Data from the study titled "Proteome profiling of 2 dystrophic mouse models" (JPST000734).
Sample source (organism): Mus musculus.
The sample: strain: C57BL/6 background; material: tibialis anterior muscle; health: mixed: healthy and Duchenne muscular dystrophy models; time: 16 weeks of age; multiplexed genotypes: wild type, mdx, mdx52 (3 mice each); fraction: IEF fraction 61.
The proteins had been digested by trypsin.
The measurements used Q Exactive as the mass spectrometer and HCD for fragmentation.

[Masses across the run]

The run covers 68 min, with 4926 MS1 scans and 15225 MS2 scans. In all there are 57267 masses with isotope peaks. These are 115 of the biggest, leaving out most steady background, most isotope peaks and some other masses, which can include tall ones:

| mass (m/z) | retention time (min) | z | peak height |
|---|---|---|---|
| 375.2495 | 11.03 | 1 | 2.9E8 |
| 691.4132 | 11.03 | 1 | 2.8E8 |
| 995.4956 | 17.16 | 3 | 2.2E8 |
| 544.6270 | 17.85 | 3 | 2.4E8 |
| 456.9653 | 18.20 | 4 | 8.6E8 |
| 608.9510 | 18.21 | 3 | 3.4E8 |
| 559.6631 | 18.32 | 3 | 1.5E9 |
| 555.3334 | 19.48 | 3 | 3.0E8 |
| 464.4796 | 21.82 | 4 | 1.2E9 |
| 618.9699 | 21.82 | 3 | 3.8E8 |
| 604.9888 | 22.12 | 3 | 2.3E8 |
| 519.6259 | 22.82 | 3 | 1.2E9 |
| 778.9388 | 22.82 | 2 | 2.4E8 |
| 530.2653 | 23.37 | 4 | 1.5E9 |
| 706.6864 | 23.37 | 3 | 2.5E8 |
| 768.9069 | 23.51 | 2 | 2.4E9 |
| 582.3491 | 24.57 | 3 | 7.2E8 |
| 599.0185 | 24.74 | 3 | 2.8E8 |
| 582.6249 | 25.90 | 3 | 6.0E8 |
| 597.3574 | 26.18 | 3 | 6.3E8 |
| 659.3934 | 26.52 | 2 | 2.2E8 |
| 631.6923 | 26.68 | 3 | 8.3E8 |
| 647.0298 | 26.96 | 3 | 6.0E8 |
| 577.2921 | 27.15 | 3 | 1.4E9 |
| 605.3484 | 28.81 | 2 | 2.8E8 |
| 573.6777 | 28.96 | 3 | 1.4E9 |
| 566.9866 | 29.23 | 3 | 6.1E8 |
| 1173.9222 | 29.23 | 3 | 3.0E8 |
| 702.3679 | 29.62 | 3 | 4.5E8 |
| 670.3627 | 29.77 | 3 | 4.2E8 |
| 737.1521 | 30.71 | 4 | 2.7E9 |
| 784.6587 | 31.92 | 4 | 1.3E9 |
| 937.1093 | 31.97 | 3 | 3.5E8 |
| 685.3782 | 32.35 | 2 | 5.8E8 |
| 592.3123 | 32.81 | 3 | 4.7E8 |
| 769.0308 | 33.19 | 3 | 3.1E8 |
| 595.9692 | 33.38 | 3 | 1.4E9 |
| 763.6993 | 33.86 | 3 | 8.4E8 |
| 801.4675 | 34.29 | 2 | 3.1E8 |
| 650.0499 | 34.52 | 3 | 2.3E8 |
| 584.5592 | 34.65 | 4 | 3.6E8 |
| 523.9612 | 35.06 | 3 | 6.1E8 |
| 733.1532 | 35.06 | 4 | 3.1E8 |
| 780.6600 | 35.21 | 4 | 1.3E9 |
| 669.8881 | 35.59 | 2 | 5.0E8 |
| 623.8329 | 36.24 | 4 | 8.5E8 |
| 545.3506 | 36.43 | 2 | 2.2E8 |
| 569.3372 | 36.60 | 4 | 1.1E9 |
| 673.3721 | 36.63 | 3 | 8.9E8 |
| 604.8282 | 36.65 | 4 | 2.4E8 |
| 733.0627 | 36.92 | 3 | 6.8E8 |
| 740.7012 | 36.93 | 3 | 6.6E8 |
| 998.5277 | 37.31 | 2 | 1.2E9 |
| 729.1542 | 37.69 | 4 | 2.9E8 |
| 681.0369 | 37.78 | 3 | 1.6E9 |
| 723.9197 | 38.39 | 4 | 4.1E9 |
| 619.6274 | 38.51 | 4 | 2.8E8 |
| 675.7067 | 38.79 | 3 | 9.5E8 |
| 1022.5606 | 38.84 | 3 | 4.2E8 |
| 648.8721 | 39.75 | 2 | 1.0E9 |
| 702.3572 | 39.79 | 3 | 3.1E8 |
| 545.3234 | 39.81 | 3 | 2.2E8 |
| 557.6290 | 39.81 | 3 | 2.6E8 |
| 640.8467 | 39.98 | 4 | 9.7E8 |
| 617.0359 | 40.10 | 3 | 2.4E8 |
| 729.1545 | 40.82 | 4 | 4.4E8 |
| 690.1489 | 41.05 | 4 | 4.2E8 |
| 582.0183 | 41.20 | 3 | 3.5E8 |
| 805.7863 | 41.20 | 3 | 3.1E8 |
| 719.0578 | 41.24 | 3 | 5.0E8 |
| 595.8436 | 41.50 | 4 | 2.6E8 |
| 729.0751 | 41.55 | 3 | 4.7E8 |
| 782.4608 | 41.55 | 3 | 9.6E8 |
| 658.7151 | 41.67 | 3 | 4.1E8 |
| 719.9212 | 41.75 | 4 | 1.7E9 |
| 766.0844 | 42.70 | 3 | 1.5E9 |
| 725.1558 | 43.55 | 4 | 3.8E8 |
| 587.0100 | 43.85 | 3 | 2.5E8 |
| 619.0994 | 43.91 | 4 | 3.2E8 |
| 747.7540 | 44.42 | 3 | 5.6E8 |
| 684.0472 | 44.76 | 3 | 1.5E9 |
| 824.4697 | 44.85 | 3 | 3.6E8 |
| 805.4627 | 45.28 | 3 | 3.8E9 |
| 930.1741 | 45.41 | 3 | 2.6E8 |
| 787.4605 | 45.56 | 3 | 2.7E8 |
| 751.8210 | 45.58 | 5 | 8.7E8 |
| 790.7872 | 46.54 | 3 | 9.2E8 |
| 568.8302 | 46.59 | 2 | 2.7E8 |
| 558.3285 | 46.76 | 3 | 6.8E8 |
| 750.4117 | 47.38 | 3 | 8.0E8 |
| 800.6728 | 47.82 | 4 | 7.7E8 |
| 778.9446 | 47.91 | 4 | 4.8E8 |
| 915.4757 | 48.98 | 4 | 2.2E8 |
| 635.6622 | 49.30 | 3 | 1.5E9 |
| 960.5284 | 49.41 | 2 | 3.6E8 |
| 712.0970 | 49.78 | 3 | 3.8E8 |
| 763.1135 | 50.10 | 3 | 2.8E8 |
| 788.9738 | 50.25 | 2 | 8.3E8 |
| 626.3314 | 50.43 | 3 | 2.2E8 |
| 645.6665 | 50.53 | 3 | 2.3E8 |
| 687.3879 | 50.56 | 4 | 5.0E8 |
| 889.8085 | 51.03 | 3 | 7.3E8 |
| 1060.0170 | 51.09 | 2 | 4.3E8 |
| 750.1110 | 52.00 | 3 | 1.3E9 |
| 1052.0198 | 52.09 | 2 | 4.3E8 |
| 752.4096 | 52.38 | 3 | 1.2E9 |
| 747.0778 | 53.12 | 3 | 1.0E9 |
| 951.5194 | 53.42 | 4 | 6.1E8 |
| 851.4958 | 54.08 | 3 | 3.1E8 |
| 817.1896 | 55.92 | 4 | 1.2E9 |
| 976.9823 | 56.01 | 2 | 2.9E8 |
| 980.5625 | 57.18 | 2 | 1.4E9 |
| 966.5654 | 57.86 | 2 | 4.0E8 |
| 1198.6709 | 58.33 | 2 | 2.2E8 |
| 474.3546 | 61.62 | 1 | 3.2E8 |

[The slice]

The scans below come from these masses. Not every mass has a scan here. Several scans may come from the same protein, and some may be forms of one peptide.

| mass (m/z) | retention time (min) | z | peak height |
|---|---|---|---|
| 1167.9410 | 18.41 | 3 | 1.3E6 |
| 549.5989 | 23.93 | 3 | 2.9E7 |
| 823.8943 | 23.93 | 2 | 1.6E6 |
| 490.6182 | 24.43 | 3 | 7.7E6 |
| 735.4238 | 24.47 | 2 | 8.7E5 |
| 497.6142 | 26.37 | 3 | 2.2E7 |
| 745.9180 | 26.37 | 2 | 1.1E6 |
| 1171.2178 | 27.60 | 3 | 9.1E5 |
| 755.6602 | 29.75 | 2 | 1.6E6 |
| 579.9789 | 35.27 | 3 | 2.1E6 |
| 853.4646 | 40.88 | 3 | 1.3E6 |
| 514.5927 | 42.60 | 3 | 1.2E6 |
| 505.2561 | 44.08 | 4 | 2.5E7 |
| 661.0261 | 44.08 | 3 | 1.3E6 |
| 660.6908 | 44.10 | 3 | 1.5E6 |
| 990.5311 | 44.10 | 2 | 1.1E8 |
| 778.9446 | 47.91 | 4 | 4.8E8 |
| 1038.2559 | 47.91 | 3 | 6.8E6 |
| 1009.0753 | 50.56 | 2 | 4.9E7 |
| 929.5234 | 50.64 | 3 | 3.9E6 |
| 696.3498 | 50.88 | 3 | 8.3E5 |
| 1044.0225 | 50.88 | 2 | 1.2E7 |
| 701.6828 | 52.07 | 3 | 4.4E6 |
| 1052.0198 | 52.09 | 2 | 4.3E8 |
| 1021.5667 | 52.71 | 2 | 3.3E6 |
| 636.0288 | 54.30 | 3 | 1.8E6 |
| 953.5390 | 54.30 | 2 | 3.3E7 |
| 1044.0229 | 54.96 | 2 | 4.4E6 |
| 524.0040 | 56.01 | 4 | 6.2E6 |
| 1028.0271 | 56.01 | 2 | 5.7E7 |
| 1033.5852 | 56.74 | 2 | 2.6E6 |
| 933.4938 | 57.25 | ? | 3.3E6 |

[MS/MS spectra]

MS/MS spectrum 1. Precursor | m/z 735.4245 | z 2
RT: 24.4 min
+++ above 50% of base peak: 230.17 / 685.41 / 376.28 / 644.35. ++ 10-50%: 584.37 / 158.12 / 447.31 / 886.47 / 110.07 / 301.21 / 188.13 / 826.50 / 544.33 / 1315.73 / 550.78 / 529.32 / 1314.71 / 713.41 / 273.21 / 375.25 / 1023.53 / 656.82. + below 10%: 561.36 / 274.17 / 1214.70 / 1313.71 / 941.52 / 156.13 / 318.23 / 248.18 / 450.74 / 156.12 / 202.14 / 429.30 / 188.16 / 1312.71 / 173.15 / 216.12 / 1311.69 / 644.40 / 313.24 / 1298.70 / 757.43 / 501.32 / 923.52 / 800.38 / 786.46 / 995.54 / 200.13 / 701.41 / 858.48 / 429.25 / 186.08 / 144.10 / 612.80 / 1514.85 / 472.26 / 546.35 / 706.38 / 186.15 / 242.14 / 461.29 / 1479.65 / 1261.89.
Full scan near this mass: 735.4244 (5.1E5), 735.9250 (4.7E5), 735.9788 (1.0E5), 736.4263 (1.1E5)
What it could be:
  (+229.16)-AK(+100.02)DIEHAK(+229.16) | 90%
From: Nebulin (Neb, A0A571BF58)
Ions assigned: 230.17 [cleaved tag], 376.28 [y1], 644.35 [b3], 584.37 [y3], 447.31 [y2], 886.47 [b5], 110.07 [Imm-H], 301.21 [b1], 826.50 [y5], 529.32 [b2], 713.41 [y4], 273.21 [a1], 1023.53 [b6], 941.52 [y6], 429.30 [y2-H2O], 757.43 [b4], 501.32 [a2], 923.52 [y6-H2O], 995.54 [a6], 858.48 [a5]

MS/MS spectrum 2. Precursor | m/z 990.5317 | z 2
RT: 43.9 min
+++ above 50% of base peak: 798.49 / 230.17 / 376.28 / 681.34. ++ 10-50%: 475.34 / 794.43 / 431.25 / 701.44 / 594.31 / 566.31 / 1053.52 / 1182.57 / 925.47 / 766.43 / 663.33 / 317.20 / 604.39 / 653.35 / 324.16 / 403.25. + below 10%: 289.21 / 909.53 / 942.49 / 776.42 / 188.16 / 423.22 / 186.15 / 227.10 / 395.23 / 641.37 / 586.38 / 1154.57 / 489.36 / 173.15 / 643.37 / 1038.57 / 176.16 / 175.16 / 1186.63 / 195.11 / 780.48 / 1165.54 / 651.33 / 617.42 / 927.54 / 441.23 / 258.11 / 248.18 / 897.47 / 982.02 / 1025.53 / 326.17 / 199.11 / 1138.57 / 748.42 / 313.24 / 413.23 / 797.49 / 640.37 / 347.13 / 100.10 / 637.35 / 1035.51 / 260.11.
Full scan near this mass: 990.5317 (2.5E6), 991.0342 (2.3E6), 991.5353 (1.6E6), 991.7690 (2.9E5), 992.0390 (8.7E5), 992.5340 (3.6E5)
What it could be:
  (+229.16)-SNYSIMQEPPEVK(+229.16) | 99%
From: Nebulin (Neb, A0A571BF58)
Ions assigned: 798.49 [y5], 230.17 [cleaved tag], 376.28 [y1], 681.34 [b4], 475.34 [y2], 794.43 [b5], 431.25 [b2], 701.44 [y4], 594.31 [b3], 566.31 [a3], 1053.52 [b7], 1182.57 [b8], 925.47 [b6], 766.43 [a5], 663.33 [b4-H2O], 317.20 [b1], 604.39 [y3], 653.35 [a4], 324.16 [EPP internal], 403.25 [a2], 289.21 [a1], 909.53 [y6-H2O], 776.42 [b5-H2O], 423.22 [PPEV internal], 227.10 [EP internal], 586.38 [y3-H2O], 1154.57 [a8], 1038.57 [y7-NH3], 1186.63 [y8], 195.11 [PP internal], 780.48 [y5-H2O], 1165.54 [b8-NH3], 927.54 [y6], 258.11 [QE internal], 897.47 [a6], 982.02 [precursor-NH3^2], 1025.53 [a7], 326.17 [PEV internal], 199.11 [EP-CO internal], 413.23 [b2-H2O], 1035.51 [b7-H2O], 260.11 [MQ internal]

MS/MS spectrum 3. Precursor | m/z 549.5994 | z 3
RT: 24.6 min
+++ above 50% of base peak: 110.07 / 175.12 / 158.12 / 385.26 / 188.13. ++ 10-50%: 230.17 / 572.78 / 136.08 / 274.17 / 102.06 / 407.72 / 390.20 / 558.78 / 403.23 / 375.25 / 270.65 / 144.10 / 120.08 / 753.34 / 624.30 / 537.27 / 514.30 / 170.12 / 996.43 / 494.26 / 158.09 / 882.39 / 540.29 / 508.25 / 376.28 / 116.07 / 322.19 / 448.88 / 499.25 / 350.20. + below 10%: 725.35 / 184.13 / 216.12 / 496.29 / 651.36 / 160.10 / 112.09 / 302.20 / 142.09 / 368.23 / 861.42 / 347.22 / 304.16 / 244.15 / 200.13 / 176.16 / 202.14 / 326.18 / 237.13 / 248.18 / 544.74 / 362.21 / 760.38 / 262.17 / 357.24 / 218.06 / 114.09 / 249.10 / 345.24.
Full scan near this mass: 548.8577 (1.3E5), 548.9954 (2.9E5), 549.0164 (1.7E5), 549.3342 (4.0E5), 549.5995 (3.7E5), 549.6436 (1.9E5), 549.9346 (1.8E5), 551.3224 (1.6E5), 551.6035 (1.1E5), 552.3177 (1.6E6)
What it could be:
  (+229.16)-C(+57.02)FSEENHEPLR | 99%
From: Vacuolar protein sorting-associated protein 35 (Vps35, Q9EQH3)
Ions assigned: 110.07 [Imm-H], 175.12 [y1], 385.26 [y3], 230.17 [cleaved tag], 102.06 [Imm-E], 390.20 [b1], 120.08 [Imm-F], 753.34 [b4], 624.30 [b3], 537.27 [b2], 514.30 [y4], 996.43 [b6], 158.09 [y1-NH3], 882.39 [b5], 725.35 [a4], 496.29 [y4-H2O], 651.36 [y5], 112.09 [Imm-R-NH3], 368.23 [y3-NH3], 326.18 [y5^2], 362.21 [a1]

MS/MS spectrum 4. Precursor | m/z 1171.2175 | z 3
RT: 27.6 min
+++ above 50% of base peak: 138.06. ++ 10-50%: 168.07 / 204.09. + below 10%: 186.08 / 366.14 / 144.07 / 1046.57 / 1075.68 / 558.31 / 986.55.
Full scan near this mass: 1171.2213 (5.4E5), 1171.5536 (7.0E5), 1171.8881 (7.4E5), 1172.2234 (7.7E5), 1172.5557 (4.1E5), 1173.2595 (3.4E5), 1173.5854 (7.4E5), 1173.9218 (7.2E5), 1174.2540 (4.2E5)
What it could be: no confident match

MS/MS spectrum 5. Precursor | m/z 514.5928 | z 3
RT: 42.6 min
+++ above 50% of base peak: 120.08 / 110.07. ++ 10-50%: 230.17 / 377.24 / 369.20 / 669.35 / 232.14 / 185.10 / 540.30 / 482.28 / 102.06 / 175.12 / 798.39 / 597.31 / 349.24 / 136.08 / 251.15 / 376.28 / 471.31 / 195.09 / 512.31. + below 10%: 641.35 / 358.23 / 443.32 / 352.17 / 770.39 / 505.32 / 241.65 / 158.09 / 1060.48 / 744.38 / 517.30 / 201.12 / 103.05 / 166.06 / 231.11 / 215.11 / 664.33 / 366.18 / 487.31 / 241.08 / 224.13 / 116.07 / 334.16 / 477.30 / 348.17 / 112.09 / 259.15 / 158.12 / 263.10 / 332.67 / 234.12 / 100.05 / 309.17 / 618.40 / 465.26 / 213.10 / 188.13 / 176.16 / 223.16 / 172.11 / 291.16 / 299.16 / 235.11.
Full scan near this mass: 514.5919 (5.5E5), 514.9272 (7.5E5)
What it could be:
  (+229.16)-FYEEFDIHGR | 99%
From: General transcription and DNA repair factor IIH helicase subunit XPD (Ercc2, O08811)
Ions assigned: 120.08 [Imm-F], 110.07 [Imm-H], 230.17 [cleaved tag], 377.24 [b1], 369.20 [y3], 669.35 [b3], 232.14 [y2], 185.10 [y3^2], 540.30 [b2], 482.28 [y4], 102.06 [Imm-E], 175.12 [y1], 798.39 [b4], 597.31 [y5], 349.24 [a1], 136.08 [Imm-Y], 251.15 [IH internal], 195.09 [HG internal], 512.31 [a2], 641.35 [a3], 352.17 [y3-NH3], 770.39 [a4], 241.65 [y4^2], 158.09 [y1-NH3], 1060.48 [b6], 744.38 [y6], 215.11 [y2-NH3], 366.18 [DIH internal], 112.09 [Imm-R-NH3], 263.10 [FD internal], 465.26 [y4-NH3], 223.16 [IH-CO internal], 299.16 [y5^2], 235.11 [FD-CO internal]

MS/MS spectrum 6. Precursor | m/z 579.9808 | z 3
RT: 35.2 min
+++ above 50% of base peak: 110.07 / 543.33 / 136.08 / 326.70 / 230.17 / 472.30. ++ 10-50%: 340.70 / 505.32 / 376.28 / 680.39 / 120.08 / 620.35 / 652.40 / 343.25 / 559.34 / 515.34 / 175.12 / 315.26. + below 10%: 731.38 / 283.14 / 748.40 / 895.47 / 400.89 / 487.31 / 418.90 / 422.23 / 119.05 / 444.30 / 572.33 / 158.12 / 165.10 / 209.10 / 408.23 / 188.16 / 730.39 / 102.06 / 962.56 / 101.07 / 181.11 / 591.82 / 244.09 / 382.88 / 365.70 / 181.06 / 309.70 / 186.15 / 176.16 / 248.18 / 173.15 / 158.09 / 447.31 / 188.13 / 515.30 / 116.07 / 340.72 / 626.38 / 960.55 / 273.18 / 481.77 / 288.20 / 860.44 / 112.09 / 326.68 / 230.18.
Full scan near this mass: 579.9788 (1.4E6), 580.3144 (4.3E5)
What it could be:
  (+229.16)-IEAHYFQDEK(+229.16) | 99%
From: Secretion-regulating guanine nucleotide exchange factor (Sergef, Q80YD6)
Ions assigned: 110.07 [Imm-H], 543.33 [b3], 136.08 [Imm-Y], 230.17 [cleaved tag], 472.30 [b2], 340.70 [b4^2], 505.32 [y2], 376.28 [y1], 680.39 [b4], 120.08 [Imm-F], 620.35 [y3], 652.40 [a4], 343.25 [b1], 515.34 [a3], 315.26 [a1], 731.38 [y4-NH3], 748.40 [y4], 895.47 [y5], 487.31 [y2-H2O], 422.23 [b5^2], 444.30 [a2], 209.10 [AH internal], 730.39 [y4-H2O], 102.06 [Imm-E], 101.07 [Imm-Q], 181.11 [AH-CO internal], 244.09 [QD internal], 365.70 [y4-H2O^2]

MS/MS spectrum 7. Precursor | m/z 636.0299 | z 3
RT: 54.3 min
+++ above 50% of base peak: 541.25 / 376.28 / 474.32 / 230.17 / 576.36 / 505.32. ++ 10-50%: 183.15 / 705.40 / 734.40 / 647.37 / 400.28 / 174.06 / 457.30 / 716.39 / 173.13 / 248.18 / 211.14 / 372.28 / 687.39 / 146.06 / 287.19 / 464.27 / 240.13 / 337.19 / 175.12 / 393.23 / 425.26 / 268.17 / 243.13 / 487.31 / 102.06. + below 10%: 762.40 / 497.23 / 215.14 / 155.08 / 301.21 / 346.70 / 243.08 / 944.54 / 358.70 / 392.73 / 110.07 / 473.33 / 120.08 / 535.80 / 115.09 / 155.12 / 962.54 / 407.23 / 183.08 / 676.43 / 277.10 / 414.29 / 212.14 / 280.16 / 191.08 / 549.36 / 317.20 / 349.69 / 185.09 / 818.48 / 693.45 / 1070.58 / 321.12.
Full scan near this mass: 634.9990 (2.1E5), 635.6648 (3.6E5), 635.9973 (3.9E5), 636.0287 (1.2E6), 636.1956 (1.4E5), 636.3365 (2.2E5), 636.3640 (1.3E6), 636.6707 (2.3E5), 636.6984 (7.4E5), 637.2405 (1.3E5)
What it could be:
  (+229.16)-GIGW(+3.99)SPLGSLEAEK(+229.16) | 90%
From: Nebulin (Neb, A0A571BF58)
Ions assigned: 376.28 [y1], 230.17 [cleaved tag], 576.36 [y3], 505.32 [y2], 183.15 [PL-CO internal], 705.40 [y4], 734.40 [b5], 647.37 [b4], 400.28 [b2], 457.30 [b3], 716.39 [b5-H2O], 211.14 [PL internal], 372.28 [a2], 687.39 [y4-H2O], 287.19 [b1], 268.17 [PLG internal], 243.13 [LE internal], 487.31 [y2-H2O], 102.06 [Imm-E], 215.14 [LE-CO internal], 944.54 [b7], 962.54 [y7], 280.16 [y3-NH3^2], 185.09 [SP internal], 818.48 [y5], 1070.58 [b9-H2O]

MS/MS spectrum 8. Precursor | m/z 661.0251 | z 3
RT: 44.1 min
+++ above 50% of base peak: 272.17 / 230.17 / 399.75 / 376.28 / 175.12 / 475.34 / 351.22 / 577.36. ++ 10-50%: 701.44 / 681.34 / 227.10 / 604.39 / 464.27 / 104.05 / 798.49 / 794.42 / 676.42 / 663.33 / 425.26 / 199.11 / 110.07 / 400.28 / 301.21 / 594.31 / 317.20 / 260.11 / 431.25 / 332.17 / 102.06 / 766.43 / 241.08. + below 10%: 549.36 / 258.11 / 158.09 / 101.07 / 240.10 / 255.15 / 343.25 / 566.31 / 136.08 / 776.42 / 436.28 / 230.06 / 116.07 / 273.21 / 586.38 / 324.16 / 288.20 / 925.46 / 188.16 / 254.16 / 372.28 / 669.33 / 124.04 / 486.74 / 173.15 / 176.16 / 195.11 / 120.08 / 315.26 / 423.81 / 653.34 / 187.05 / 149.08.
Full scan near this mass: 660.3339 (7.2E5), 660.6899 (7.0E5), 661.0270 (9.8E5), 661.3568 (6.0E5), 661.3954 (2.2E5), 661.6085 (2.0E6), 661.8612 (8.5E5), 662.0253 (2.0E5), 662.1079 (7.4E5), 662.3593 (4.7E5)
What it could be:
  (+229.16)-SNYSIMQEPPEVK(+229.16) isolated at M+1 | 99%
From: Nebulin (Neb, A0A571BF58)
Ions assigned: 230.17 [cleaved tag], 399.75 [y5^2], 376.28 [y1], 475.34 [y2], 351.22 [y4^2], 701.44 [y4], 681.34 [b4], 227.10 [EP internal], 604.39 [y3], 464.27 [y6^2], 104.05 [Imm-M], 798.49 [y5], 794.42 [b5], 663.33 [b4-H2O], 199.11 [EP-CO internal], 594.31 [b3], 317.20 [b1], 260.11 [MQ internal], 431.25 [b2], 102.06 [Imm-E], 766.43 [a5], 258.11 [QE internal], 101.07 [Imm-Q], 240.10 [QE-H2O internal], 566.31 [a3], 136.08 [Imm-Y], 776.42 [b5-H2O], 586.38 [y3-H2O], 324.16 [EPP internal], 925.46 [b6], 195.11 [PP internal], 653.34 [a4]

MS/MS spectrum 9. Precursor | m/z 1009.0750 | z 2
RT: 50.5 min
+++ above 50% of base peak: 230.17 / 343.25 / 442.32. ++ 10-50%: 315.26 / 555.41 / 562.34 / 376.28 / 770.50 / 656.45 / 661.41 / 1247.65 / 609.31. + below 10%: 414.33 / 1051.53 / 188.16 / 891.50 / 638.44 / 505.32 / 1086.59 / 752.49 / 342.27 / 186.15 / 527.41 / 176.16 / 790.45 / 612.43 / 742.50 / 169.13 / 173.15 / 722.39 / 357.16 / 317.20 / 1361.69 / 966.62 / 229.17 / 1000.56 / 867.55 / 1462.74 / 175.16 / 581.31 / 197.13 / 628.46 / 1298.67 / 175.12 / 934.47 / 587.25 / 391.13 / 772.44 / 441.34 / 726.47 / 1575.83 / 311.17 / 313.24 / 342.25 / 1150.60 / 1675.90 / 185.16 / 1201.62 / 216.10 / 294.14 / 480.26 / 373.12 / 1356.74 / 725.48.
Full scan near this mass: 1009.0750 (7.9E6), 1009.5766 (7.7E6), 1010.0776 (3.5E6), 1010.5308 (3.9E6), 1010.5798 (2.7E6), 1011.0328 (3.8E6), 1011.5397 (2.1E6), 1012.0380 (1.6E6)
What it could be:
  (+229.16)-IVLTNPVC(+57.02)TEVGEK(+229.16) | 99%
From: Eukaryotic translation initiation factor 2 subunit 3, X-linked (Eif2s3x, Q9Z0N1) (or a close relative)
Ions assigned: 230.17 [cleaved tag], 343.25 [b1], 442.32 [b2], 315.26 [a1], 555.41 [b3], 562.34 [y3], 376.28 [y1], 770.50 [b5], 656.45 [b4], 661.41 [y4], 1247.65 [y9], 414.33 [a2], 1051.53 [y7], 891.50 [y6], 638.44 [b4-H2O], 505.32 [y2], 752.49 [b5-H2O], 527.41 [a3], 790.45 [y5], 742.50 [a5], 169.13 [PV-CO internal], 357.16 [PVC(+57.02) internal], 1361.69 [y10], 966.62 [b7], 1000.56 [precursor-NH3^2], 867.55 [b6], 1462.74 [y11], 197.13 [PV internal], 628.46 [a4], 587.25 [PVC(+57.02)TE internal], 391.13 [C(+57.02)TE internal], 772.44 [y5-H2O], 1575.83 [y12], 311.17 [NPV internal], 1150.60 [y8], 216.10 [TN internal], 373.12 [C(+57.02)TE-H2O internal], 1356.74 [b10]

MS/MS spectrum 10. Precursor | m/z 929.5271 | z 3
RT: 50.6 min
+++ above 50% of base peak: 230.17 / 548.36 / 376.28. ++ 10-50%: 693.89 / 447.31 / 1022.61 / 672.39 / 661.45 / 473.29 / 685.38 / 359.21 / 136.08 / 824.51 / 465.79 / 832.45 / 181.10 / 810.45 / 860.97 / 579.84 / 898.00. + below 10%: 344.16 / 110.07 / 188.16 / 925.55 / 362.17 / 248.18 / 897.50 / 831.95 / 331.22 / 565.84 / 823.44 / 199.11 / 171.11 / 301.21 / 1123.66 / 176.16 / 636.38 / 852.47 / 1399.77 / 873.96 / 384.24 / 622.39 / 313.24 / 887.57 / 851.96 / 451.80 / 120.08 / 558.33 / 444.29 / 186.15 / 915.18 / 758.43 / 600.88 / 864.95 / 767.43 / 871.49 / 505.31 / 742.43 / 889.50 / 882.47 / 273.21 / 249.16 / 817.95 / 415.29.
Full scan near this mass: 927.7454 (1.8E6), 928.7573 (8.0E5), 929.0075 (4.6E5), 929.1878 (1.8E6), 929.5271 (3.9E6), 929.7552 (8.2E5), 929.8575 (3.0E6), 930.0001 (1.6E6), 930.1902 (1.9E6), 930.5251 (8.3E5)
What it could be:
  (+229.16)-ERGK(+229.16)PMLDFETPTYITAK(+229.16) isolated at M+2 | 99%
From: Nebulin (Neb, A0A571BF58)
Ions assigned: 230.17 [cleaved tag], 548.36 [y3], 376.28 [y1], 447.31 [y2], 1022.61 [y7], 661.45 [y4], 359.21 [b1], 136.08 [Imm-Y], 824.51 [y5], 344.16 [PTY-H2O internal], 925.55 [y6], 362.17 [PTY internal], 331.22 [a1], 1123.66 [y8], 1399.77 [y10], 120.08 [Imm-F], 758.43 [b9-NH3^2], 505.31 [b5-NH3^2]

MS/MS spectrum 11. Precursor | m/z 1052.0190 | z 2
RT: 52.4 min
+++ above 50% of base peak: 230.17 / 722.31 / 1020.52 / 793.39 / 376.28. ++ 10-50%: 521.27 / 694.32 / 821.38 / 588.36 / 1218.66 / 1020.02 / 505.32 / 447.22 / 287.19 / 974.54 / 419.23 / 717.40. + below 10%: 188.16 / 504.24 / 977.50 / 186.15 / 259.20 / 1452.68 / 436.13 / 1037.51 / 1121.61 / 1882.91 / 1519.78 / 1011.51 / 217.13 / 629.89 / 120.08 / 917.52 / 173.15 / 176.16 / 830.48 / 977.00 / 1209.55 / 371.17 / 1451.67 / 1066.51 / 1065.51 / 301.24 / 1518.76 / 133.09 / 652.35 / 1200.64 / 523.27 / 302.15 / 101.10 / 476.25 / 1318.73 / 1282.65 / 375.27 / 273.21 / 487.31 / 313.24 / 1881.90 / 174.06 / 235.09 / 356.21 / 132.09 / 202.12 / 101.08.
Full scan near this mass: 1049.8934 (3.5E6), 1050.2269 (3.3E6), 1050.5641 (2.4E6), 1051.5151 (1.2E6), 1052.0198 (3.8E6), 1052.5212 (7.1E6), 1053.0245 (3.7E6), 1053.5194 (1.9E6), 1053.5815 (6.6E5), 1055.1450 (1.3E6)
What it could be:
  (+229.16)-GC(+57.02)GW(+31.99)VPFGSLEM(+15.99)EK(+229.16) | 90%
From: Nebulin (Neb, A0A571BF58)
Ions assigned: 230.17 [cleaved tag], 722.31 [b4], 1020.52 [y7-H2O], 793.39 [a5], 376.28 [y1], 694.32 [a4], 821.38 [b5], 588.36 [y3-CH4SO], 1218.66 [y9-CH4SO], 1020.02 [precursor-CH4SO^2], 505.32 [y2], 447.22 [b2], 287.19 [b1], 974.54 [y7-CH4SO], 419.23 [a2], 717.40 [y4-CH4SO], 504.24 [b3], 259.20 [a1], 1452.68 [b11 iso1], 436.13 [C(+57.02)GW(+31.99) internal], 1037.51 [a7], 1121.61 [y8-CH4SO], 120.08 [Imm-F], 830.48 [y5-CH4SO], 1209.55 [b9], 1451.67 [b11], 1066.51 [b7 iso1], 1065.51 [b7], 652.35 [y3], 302.15 [PFG internal], 476.25 [a3], 1282.65 [y9], 487.31 [y2-H2O]

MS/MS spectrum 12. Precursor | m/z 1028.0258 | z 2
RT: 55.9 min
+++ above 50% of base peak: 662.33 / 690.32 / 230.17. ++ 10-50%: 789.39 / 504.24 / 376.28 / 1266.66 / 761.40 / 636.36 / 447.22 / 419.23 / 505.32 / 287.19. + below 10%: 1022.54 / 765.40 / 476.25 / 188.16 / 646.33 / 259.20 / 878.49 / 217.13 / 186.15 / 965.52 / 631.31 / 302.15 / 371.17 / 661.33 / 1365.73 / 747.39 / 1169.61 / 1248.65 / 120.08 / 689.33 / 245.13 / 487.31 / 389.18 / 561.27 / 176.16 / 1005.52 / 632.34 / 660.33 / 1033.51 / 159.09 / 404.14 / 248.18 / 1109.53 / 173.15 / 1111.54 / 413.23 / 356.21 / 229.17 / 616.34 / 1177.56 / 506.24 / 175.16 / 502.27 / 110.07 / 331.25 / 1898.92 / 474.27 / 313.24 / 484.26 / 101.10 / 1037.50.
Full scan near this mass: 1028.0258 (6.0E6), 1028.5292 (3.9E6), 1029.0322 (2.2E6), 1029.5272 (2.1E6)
Compared with scan 11, this peptide measures about 47.99 Da lighter. The peaks in common include that scan's b1, b2, b3, y1 and y2.
What it could be:
  (+229.16)-GC(+57.02)GWVPFGSLEMEK(+229.16) | 99%
From: Nebulin (Neb, A0A571BF58)
Ions assigned: 662.33 [a4], 690.32 [b4], 230.17 [cleaved tag], 789.39 [b5], 504.24 [b3], 376.28 [y1], 1266.66 [y9], 761.40 [a5], 636.36 [y3], 447.22 [b2], 419.23 [a2], 505.32 [y2], 287.19 [b1], 1022.54 [y7], 765.40 [y4], 476.25 [a3], 259.20 [a1], 878.49 [y5], 217.13 [PF-CO internal], 965.52 [y6], 631.31 [PFGSLE internal], 302.15 [PFG internal], 1365.73 [y10], 747.39 [y4-H2O], 1169.61 [y8], 1248.65 [y9-H2O], 120.08 [Imm-F], 245.13 [PF internal], 487.31 [y2-H2O], 389.18 [PFGS internal], 1005.52 [y7-NH3], 1033.51 [b7], 159.09 [Imm-W], 404.14 [C(+57.02)GW internal], 1177.56 [b9], 502.27 [PFGSL internal]

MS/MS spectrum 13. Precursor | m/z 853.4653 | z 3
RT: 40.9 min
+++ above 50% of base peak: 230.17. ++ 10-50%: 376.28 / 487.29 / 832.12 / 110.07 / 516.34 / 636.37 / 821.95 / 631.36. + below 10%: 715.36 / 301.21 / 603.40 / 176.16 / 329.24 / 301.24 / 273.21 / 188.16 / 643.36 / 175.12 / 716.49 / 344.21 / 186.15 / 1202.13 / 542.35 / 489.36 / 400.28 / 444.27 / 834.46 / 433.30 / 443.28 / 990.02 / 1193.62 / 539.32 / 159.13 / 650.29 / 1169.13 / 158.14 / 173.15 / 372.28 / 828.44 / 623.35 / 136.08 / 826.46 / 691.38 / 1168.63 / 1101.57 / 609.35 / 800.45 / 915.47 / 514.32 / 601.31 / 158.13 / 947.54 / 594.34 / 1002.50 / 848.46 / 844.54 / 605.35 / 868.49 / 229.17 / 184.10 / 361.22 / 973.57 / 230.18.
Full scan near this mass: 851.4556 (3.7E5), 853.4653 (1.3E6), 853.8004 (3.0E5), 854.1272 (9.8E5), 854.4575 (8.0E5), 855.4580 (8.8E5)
What it could be:
  (+229.16)-NQENISSVLYK(+229.16)EN(+0.98)M(+15.99)GK(+229.16) | 80%
From: Nebulin (Neb, A0A571BF58), if the peptide is right
Ions assigned: 230.17 [cleaved tag], 376.28 [y1], 832.12 [precursor-CH4SO^3], 516.34 [y3-CH4SO], 631.36 [y4-CH4SO], 715.36 [b4], 344.21 [b1], 433.30 [y2], 990.02 [b13^2], 828.44 [b5], 136.08 [Imm-Y], 1101.57 [b8], 800.45 [a5], 915.47 [b6], 601.31 [b3], 1002.50 [b7]

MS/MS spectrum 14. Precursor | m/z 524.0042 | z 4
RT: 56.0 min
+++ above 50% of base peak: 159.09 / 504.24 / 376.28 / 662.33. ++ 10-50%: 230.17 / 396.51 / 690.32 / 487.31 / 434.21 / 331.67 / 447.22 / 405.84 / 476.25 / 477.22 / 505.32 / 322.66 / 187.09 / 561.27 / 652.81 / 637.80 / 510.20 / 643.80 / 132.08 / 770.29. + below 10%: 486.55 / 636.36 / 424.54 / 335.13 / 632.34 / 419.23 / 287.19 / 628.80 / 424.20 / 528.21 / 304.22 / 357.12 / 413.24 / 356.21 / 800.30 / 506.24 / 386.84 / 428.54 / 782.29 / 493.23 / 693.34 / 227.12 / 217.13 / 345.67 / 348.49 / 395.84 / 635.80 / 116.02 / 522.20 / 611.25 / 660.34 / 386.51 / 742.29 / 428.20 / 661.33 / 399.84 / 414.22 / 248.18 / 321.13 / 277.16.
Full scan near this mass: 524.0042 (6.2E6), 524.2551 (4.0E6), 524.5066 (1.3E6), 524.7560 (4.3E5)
Compared with scan 12, the neutral mass is about 37.95 Da heavier. Recurring here: scan 12's b1, b2, b3, b4, y1, y2 and y3.
What it could be:
  (+229.16)-GC(+57.02)GWVPFGSLEMEK(+229.16), carrying a calcium ion in place of two protons (+37.947 Da) at an undetermined site | 90%
From: Nebulin (Neb, A0A571BF58)
Ions assigned: 159.09 [Imm-W], 504.24 [b3], 376.28 [y1], 662.33 [a4], 230.17 [cleaved tag], 690.32 [b4], 487.31 [y2-H2O], 447.22 [b2], 476.25 [a3], 505.32 [y2], 652.81 [y9^2], 643.80 [y9-H2O^2], 636.36 [y3], 419.23 [a2], 287.19 [b1], 493.23 [y6-H2O^2], 693.34 [y10-H2O^2]

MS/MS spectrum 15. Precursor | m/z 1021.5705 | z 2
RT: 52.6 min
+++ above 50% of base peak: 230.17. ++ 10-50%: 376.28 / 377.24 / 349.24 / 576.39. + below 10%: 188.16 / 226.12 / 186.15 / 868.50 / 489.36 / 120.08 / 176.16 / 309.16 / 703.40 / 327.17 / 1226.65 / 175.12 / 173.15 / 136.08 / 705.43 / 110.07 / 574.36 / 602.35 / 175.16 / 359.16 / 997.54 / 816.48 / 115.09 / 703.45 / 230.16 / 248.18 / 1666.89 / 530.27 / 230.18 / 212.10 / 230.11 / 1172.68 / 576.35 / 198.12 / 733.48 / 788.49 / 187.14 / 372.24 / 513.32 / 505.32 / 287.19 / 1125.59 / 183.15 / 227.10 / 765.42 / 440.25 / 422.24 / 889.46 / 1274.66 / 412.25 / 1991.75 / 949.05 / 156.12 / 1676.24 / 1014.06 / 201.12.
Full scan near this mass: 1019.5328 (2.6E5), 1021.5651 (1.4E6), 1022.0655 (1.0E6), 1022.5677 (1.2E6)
What it could be:
  (+229.16)-FPQTITQEYESIK(+229.16) | 99%
From: Nebulin (Neb, A0A571BF58)
Ions assigned: 230.17 [cleaved tag], 376.28 [y1], 377.24 [b1], 349.24 [a1], 576.39 [y3], 226.12 [PQ internal], 868.50 [y5], 489.36 [y2], 120.08 [Imm-F], 309.16 [PQT-H2O internal], 703.40 [b4], 327.17 [PQT internal], 1226.65 [y8], 136.08 [Imm-Y], 705.43 [y4], 574.36 [a3], 602.35 [b3], 359.16 [TQE internal], 997.54 [y6], 816.48 [b5], 212.10 [QT-H2O internal], 230.11 [QT internal], 198.12 [PQ-CO internal], 788.49 [a5], 1125.59 [y7], 440.25 [PQTI internal], 201.12 [SI internal]

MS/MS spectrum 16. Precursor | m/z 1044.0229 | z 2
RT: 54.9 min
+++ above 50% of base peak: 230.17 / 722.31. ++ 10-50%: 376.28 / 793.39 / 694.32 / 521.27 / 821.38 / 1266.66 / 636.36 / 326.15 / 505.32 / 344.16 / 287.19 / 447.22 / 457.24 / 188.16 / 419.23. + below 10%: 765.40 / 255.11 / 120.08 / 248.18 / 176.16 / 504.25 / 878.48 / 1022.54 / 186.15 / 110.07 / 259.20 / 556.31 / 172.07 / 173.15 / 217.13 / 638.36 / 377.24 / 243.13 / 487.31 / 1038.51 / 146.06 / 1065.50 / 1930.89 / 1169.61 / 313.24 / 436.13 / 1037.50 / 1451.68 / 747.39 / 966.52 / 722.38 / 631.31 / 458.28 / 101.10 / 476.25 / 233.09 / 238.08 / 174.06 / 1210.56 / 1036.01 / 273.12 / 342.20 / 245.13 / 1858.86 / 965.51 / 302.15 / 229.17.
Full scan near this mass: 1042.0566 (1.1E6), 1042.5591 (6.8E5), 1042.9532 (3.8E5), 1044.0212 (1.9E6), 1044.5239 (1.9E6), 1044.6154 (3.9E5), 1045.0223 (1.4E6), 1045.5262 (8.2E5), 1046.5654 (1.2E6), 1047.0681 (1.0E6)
Compared with scan 11, the neutral mass is about 15.99 Da lighter. Shared peaks include that scan's b2, b3, b4, b5, b7, b11, y1 and y2. Moved by the same mass: that scan's y3 to 636.36, y9 to 1266.66.
What it could be:
  (+229.16)-GC(+57.02)GW(+31.99)VPFGSLEMEK(+229.16) | 90%
From: Nebulin (Neb, A0A571BF58)
Ions assigned: 230.17 [cleaved tag], 722.31 [b4], 376.28 [y1], 793.39 [a5], 694.32 [a4], 821.38 [b5], 1266.66 [y9], 636.36 [y3], 505.32 [y2], 287.19 [b1], 447.22 [b2], 419.23 [a2], 765.40 [y4], 120.08 [Imm-F], 504.25 [b3], 878.48 [y5], 1022.54 [y7], 259.20 [a1], 217.13 [PF-CO internal], 243.13 [LE internal], 487.31 [y2-H2O], 1065.50 [b7], 1169.61 [y8], 436.13 [C(+57.02)GW(+31.99) internal], 1451.68 [b11], 747.39 [y4-H2O], 631.31 [PFGSLE internal], 476.25 [a3], 245.13 [PF internal], 965.51 [y6], 302.15 [PFG internal]

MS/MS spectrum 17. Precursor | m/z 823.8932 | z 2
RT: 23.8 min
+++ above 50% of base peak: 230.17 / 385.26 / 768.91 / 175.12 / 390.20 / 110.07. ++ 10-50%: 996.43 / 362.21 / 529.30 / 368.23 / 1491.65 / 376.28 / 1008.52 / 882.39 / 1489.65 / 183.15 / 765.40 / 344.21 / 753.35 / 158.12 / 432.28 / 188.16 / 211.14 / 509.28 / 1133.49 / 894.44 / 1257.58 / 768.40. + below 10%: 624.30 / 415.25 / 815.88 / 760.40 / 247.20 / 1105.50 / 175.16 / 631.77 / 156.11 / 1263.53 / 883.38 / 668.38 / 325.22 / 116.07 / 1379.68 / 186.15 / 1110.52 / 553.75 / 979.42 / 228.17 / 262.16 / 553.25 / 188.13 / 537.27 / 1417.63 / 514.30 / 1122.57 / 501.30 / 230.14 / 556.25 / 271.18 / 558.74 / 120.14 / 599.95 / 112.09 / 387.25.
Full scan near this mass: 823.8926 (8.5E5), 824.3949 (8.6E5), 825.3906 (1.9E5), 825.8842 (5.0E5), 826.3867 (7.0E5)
The same neutral mass as scan 3, in a different charge state. Recurring here: that scan's b2, b3, b4, b5, b6, y1, y3 and y4.
What it could be:
  (+229.16)-C(+57.02)FSEENHEPLR | 99%
From: Vacuolar protein sorting-associated protein 35 (Vps35, Q9EQH3)
Ions assigned: 230.17 [cleaved tag], 385.26 [y3], 175.12 [y1], 390.20 [b1], 110.07 [Imm-H], 996.43 [b6], 362.21 [a1], 368.23 [y3-NH3], 882.39 [b5], 183.15 [PL-CO internal], 765.40 [y6], 753.35 [b4], 211.14 [PL internal], 509.28 [a2], 1133.49 [b7], 894.44 [y7], 1257.58 [y10], 624.30 [b3], 631.77 [b8^2], 1110.52 [y9], 537.27 [b2], 514.30 [y4], 271.18 [y2-NH3], 558.74 [b7-NH3^2], 112.09 [Imm-R-NH3]

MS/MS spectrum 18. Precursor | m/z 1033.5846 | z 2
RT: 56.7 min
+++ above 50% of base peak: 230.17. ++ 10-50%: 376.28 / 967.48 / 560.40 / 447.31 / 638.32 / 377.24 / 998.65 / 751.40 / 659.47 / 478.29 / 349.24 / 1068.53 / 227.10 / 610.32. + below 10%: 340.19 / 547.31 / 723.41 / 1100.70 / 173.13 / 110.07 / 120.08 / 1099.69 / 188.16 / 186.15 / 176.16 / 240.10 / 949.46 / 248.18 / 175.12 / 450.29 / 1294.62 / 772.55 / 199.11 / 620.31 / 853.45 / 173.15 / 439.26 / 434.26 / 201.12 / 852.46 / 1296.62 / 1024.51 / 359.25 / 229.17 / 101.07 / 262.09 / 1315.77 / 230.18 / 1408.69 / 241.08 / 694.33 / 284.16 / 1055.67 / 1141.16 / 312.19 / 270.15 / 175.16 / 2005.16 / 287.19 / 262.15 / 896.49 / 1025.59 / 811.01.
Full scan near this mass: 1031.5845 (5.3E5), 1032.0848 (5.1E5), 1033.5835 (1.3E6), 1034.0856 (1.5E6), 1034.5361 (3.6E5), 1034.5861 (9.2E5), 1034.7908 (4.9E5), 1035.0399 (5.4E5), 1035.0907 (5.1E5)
What it could be:
  (+229.16)-FTC(+57.02)ITDTPEIVLAK(+229.16) | 99%
From: Nebulin (Neb, A0A571BF58)
Ions assigned: 230.17 [cleaved tag], 376.28 [y1], 967.48 [b6], 560.40 [y3], 447.31 [y2], 638.32 [b3], 377.24 [b1], 998.65 [y7], 751.40 [b4], 659.47 [y4], 478.29 [b2], 349.24 [a1], 1068.53 [b7], 227.10 [PE internal], 610.32 [a3], 340.19 [PEI internal], 723.41 [a4], 1100.70 [y8 iso1], 120.08 [Imm-F], 1099.69 [y8], 949.46 [b6-H2O], 450.29 [a2], 1294.62 [b9], 772.55 [y5], 199.11 [TP internal], 620.31 [b3-H2O], 439.26 [PEIV internal], 852.46 [b5], 359.25 [y1-NH3], 262.09 [TC(+57.02) internal], 1315.77 [y10]

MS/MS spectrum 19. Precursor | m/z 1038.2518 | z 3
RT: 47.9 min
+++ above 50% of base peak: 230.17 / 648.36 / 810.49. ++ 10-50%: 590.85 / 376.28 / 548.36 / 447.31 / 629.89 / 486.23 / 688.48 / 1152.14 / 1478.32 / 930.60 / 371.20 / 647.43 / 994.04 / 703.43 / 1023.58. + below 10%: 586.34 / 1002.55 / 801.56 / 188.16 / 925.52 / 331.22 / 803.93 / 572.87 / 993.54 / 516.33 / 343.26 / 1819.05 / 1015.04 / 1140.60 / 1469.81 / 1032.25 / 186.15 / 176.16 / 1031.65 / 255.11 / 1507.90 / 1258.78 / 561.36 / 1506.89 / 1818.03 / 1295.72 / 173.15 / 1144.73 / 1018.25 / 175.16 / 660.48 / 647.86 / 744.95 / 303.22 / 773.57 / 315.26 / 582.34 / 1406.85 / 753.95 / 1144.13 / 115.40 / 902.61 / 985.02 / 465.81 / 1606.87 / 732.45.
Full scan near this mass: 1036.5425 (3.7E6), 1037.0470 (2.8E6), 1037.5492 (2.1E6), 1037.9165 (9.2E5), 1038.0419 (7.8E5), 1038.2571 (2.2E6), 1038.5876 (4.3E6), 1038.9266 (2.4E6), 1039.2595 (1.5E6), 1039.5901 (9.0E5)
What it could be:
  (+229.16)-TK(+229.16)IETLNFTPVDDRVDYVTAK(+229.16) | 99%
From: Nebulin (Neb, A0A571BF58)
Ions assigned: 230.17 [cleaved tag], 648.36 [y9^2], 810.49 [y5], 590.85 [y8^2], 376.28 [y1], 548.36 [y3], 447.31 [y2], 629.89 [b7^2], 486.23 [VDDR internal], 688.48 [b2], 1152.14 [b16^2], 930.60 [b4], 371.20 [DRV internal], 647.43 [y4], 703.43 [b8^2], 801.56 [b3], 925.52 [y6], 331.22 [b1], 803.93 [y12^2], 572.87 [b6^2], 516.33 [b5^2], 1819.05 [b12 iso1], 1032.25 [precursor-H2O^3], 1031.65 [b5], 1507.90 [b9 iso1], 1258.78 [b7], 1506.89 [b9], 1818.03 [b12], 1295.72 [y9], 1144.73 [b6], 660.48 [a2], 744.95 [b9-H2O^2], 303.22 [a1], 773.57 [a3], 582.34 [y8-NH3^2], 753.95 [b9^2], 902.61 [a4], 985.02 [y15^2], 465.81 [b4^2], 1606.87 [y12]

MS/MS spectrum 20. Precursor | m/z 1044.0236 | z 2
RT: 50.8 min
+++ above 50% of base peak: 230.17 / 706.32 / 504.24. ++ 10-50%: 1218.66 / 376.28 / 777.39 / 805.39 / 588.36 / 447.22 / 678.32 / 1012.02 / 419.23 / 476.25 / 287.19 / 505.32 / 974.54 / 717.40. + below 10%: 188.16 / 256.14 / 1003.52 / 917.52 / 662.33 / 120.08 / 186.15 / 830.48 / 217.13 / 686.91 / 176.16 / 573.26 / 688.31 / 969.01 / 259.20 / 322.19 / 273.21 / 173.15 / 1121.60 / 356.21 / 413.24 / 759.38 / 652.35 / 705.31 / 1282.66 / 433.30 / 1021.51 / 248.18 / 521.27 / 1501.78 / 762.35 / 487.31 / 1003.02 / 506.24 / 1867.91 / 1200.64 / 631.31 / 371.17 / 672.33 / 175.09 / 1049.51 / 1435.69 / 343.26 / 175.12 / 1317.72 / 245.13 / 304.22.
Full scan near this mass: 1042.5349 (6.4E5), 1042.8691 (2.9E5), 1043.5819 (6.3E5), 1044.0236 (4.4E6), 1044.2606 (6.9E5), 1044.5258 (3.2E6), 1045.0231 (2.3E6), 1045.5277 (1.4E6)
Compared with scan 11, the neutral mass is about 15.99 Da lighter. The peaks in common include scan 11's b1, b2, b3, y1, y2, y3 and y9. Shifted by that mass: scan 11's b4 to 706.32, b5 to 805.39, b7 to 1049.51, b11 to 1435.69.
What it could be:
  (+229.16)-GC(+57.02)GW(+15.99)VPFGSLEM(+15.99)EK(+229.16) | 90%
From: Nebulin (Neb, A0A571BF58)
Ions assigned: 230.17 [cleaved tag], 706.32 [b4], 504.24 [b3], 1218.66 [y9-CH4SO], 376.28 [y1], 777.39 [a5], 805.39 [b5], 588.36 [y3-CH4SO], 447.22 [b2], 678.32 [a4], 1012.02 [precursor-CH4SO^2], 419.23 [a2], 476.25 [a3], 287.19 [b1], 505.32 [y2], 974.54 [y7-CH4SO], 717.40 [y4-CH4SO], 917.52 [y6-CH4SO], 120.08 [Imm-F], 830.48 [y5-CH4SO], 217.13 [PF-CO internal], 688.31 [b4-H2O], 259.20 [a1], 1121.60 [y8-CH4SO], 652.35 [y3], 1282.66 [y9], 1021.51 [y7-NH3], 487.31 [y2-H2O], 631.31 [PFGSLE internal], 1049.51 [b7], 1435.69 [b11], 1317.72 [y10-CH4SO], 245.13 [PF internal]

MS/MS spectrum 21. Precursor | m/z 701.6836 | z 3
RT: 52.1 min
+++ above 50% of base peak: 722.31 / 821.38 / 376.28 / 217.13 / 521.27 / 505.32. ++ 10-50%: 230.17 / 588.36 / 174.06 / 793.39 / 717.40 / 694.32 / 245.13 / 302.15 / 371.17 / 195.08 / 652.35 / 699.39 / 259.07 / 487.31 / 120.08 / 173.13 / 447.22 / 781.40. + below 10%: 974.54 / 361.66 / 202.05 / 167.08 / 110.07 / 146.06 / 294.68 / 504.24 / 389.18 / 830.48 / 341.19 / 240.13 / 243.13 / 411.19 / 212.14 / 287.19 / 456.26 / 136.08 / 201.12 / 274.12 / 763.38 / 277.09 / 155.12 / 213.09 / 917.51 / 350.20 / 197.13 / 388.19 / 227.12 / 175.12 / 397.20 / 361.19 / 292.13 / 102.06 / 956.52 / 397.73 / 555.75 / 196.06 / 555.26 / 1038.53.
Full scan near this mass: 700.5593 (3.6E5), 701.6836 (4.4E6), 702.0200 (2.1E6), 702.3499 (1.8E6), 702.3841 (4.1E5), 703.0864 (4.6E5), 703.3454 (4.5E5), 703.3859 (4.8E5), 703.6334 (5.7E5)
Same neutral mass as scan 11, at another charge and at about the same time. The peaks in common include scan 11's b1, b2, b3, b4, b5, y1, y2 and y3.
What it could be:
  (+229.16)-GC(+57.02)GW(+31.99)VPFGSLEM(+15.99)EK(+229.16) | 90%
From: Nebulin (Neb, A0A571BF58)
Ions assigned: 722.31 [b4], 821.38 [b5], 376.28 [y1], 505.32 [y2], 230.17 [cleaved tag], 588.36 [y3-CH4SO], 793.39 [a5], 717.40 [y4-CH4SO], 694.32 [a4], 302.15 [PFG internal], 652.35 [y3], 487.31 [y2-H2O], 120.08 [Imm-F], 447.22 [b2], 781.40 [y4], 974.54 [y7-CH4SO], 504.24 [b3], 389.18 [PFGS internal], 830.48 [y5-CH4SO], 287.19 [b1], 274.12 [FGS-H2O internal], 763.38 [y4-H2O], 917.51 [y6-CH4SO], 292.13 [FGS internal], 102.06 [Imm-E], 1038.53 [y7]

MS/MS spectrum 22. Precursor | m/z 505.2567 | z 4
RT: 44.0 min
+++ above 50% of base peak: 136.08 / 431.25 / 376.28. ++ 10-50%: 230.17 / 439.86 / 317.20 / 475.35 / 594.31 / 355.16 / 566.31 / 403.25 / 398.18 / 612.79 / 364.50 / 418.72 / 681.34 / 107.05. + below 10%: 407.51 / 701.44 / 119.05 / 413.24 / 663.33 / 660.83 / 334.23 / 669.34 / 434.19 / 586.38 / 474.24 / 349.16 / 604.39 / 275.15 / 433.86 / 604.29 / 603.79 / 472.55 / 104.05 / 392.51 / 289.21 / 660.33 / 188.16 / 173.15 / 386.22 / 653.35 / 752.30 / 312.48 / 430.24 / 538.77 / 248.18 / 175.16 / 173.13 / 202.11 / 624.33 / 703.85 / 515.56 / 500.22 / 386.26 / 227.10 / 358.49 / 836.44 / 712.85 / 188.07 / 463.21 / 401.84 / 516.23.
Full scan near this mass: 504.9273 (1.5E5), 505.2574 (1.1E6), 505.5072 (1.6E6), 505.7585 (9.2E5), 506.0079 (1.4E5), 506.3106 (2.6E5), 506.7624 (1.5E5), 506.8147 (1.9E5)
What it could be: no reliable match

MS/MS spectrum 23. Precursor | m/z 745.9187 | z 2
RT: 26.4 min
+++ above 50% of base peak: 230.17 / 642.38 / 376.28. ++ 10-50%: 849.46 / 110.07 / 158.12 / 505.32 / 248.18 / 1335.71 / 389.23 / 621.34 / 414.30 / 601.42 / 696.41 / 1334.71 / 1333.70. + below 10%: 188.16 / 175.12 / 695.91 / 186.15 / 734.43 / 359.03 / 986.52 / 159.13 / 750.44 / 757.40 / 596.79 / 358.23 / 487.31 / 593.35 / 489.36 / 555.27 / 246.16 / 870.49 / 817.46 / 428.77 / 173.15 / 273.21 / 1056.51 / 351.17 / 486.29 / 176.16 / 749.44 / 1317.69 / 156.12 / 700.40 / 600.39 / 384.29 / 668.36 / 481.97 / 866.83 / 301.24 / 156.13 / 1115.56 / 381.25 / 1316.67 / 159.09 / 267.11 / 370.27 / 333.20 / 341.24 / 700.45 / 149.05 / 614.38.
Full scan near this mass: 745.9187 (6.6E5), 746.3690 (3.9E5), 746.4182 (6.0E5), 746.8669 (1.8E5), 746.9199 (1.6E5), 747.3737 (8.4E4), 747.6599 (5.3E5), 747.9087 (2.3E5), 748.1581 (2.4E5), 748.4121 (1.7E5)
What it could be:
  (+229.16)-YK(+100.02)LDHEK(+229.16) | 90%
From: Nebulin (Neb, A0A571BF58)
Ions assigned: 230.17 [cleaved tag], 642.38 [y3], 376.28 [y1], 849.46 [b4], 110.07 [Imm-H], 505.32 [y2], 621.34 [b2], 734.43 [b3], 986.52 [b5], 757.40 [y4], 487.31 [y2-H2O], 593.35 [a2], 870.49 [y5], 1115.56 [b6]

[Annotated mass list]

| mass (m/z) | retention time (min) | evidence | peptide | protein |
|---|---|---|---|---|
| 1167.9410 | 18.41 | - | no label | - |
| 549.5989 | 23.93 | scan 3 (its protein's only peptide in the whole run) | (+229.16)-C(+57.02)FSEENHEPLR | Vps35 (rests on one peptide) |
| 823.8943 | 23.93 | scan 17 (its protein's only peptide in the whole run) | (+229.16)-C(+57.02)FSEENHEPLR | Vps35 (rests on one peptide) |
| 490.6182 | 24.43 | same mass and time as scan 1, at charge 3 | (+229.16)-AK(+100.02)DIEHAK(+229.16) | Neb |
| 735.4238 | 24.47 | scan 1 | (+229.16)-AK(+100.02)DIEHAK(+229.16) | Neb |
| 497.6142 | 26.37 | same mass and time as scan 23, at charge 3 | (+229.16)-YK(+100.02)LDHEK(+229.16) | Neb |
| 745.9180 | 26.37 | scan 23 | (+229.16)-YK(+100.02)LDHEK(+229.16) | Neb |
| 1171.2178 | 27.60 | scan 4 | no label | - |
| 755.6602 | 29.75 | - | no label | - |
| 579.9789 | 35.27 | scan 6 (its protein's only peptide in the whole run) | (+229.16)-IEAHYFQDEK(+229.16) | Sergef (rests on one peptide) |
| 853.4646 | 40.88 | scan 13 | (+229.16)-NQENISSVLYK(+229.16)EN(+0.98)M(+15.99)GK(+229.16) (uncertain) | Neb, if the peptide is right |
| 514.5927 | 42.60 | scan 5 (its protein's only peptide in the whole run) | (+229.16)-FYEEFDIHGR | Ercc2 (rests on one peptide) |
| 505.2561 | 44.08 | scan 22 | no label | - |
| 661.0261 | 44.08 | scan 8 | (+229.16)-SNYSIMQEPPEVK(+229.16) isolated at M+1 | Neb |
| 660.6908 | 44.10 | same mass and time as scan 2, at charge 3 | (+229.16)-SNYSIMQEPPEVK(+229.16) | Neb |
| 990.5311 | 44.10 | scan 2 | (+229.16)-SNYSIMQEPPEVK(+229.16) | Neb |
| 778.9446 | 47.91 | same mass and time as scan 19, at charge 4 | (+229.16)-TK(+229.16)IETLNFTPVDDRVDYVTAK(+229.16) | Neb |
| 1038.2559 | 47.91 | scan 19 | (+229.16)-TK(+229.16)IETLNFTPVDDRVDYVTAK(+229.16) | Neb |
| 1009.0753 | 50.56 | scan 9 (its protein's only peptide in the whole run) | (+229.16)-IVLTNPVC(+57.02)TEVGEK(+229.16) | Eif2s3x (or a close relative) (rests on one peptide) |
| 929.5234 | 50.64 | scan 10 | (+229.16)-ERGK(+229.16)PMLDFETPTYITAK(+229.16) isolated at M+2 | Neb |
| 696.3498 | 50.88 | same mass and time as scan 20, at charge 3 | (+229.16)-GC(+57.02)GW(+15.99)VPFGSLEM(+15.99)EK(+229.16) | Neb |
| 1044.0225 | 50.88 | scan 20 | (+229.16)-GC(+57.02)GW(+15.99)VPFGSLEM(+15.99)EK(+229.16) | Neb |
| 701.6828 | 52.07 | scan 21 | (+229.16)-GC(+57.02)GW(+31.99)VPFGSLEM(+15.99)EK(+229.16) | Neb |
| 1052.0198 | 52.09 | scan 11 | (+229.16)-GC(+57.02)GW(+31.99)VPFGSLEM(+15.99)EK(+229.16) | Neb |
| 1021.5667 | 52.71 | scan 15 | (+229.16)-FPQTITQEYESIK(+229.16) | Neb |
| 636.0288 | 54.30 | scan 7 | (+229.16)-GIGW(+3.99)SPLGSLEAEK(+229.16) | Neb |
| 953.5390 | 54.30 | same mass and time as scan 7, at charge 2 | (+229.16)-GIGW(+3.99)SPLGSLEAEK(+229.16) | Neb |
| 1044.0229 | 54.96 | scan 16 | (+229.16)-GC(+57.02)GW(+31.99)VPFGSLEMEK(+229.16) | Neb |
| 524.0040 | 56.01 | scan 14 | (+229.16)-GC(+57.02)GWVPFGSLEMEK(+229.16) and a calcium ion in place of two protons (+37.947 Da), position not fixed by the fragments | Neb |
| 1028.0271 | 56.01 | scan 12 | (+229.16)-GC(+57.02)GWVPFGSLEMEK(+229.16) | Neb |
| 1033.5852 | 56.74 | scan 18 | (+229.16)-FTC(+57.02)ITDTPEIVLAK(+229.16) | Neb |
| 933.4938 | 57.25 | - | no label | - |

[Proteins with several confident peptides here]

- Scans 1, 2, 7, 8, 10, 11, 12, 14, 15, 16, 18, 19, 20, 21 and 23: 9 peptides of Nebulin (Neb, A0A571BF58). These scans cover residues 149-156, 713-725, 953-966, 2416-2429, 3909-3922, 4732-4738, 4873-4893, 6459-6471 and 6668-6685 of its 7523 residues. Scan 13 may belong here too.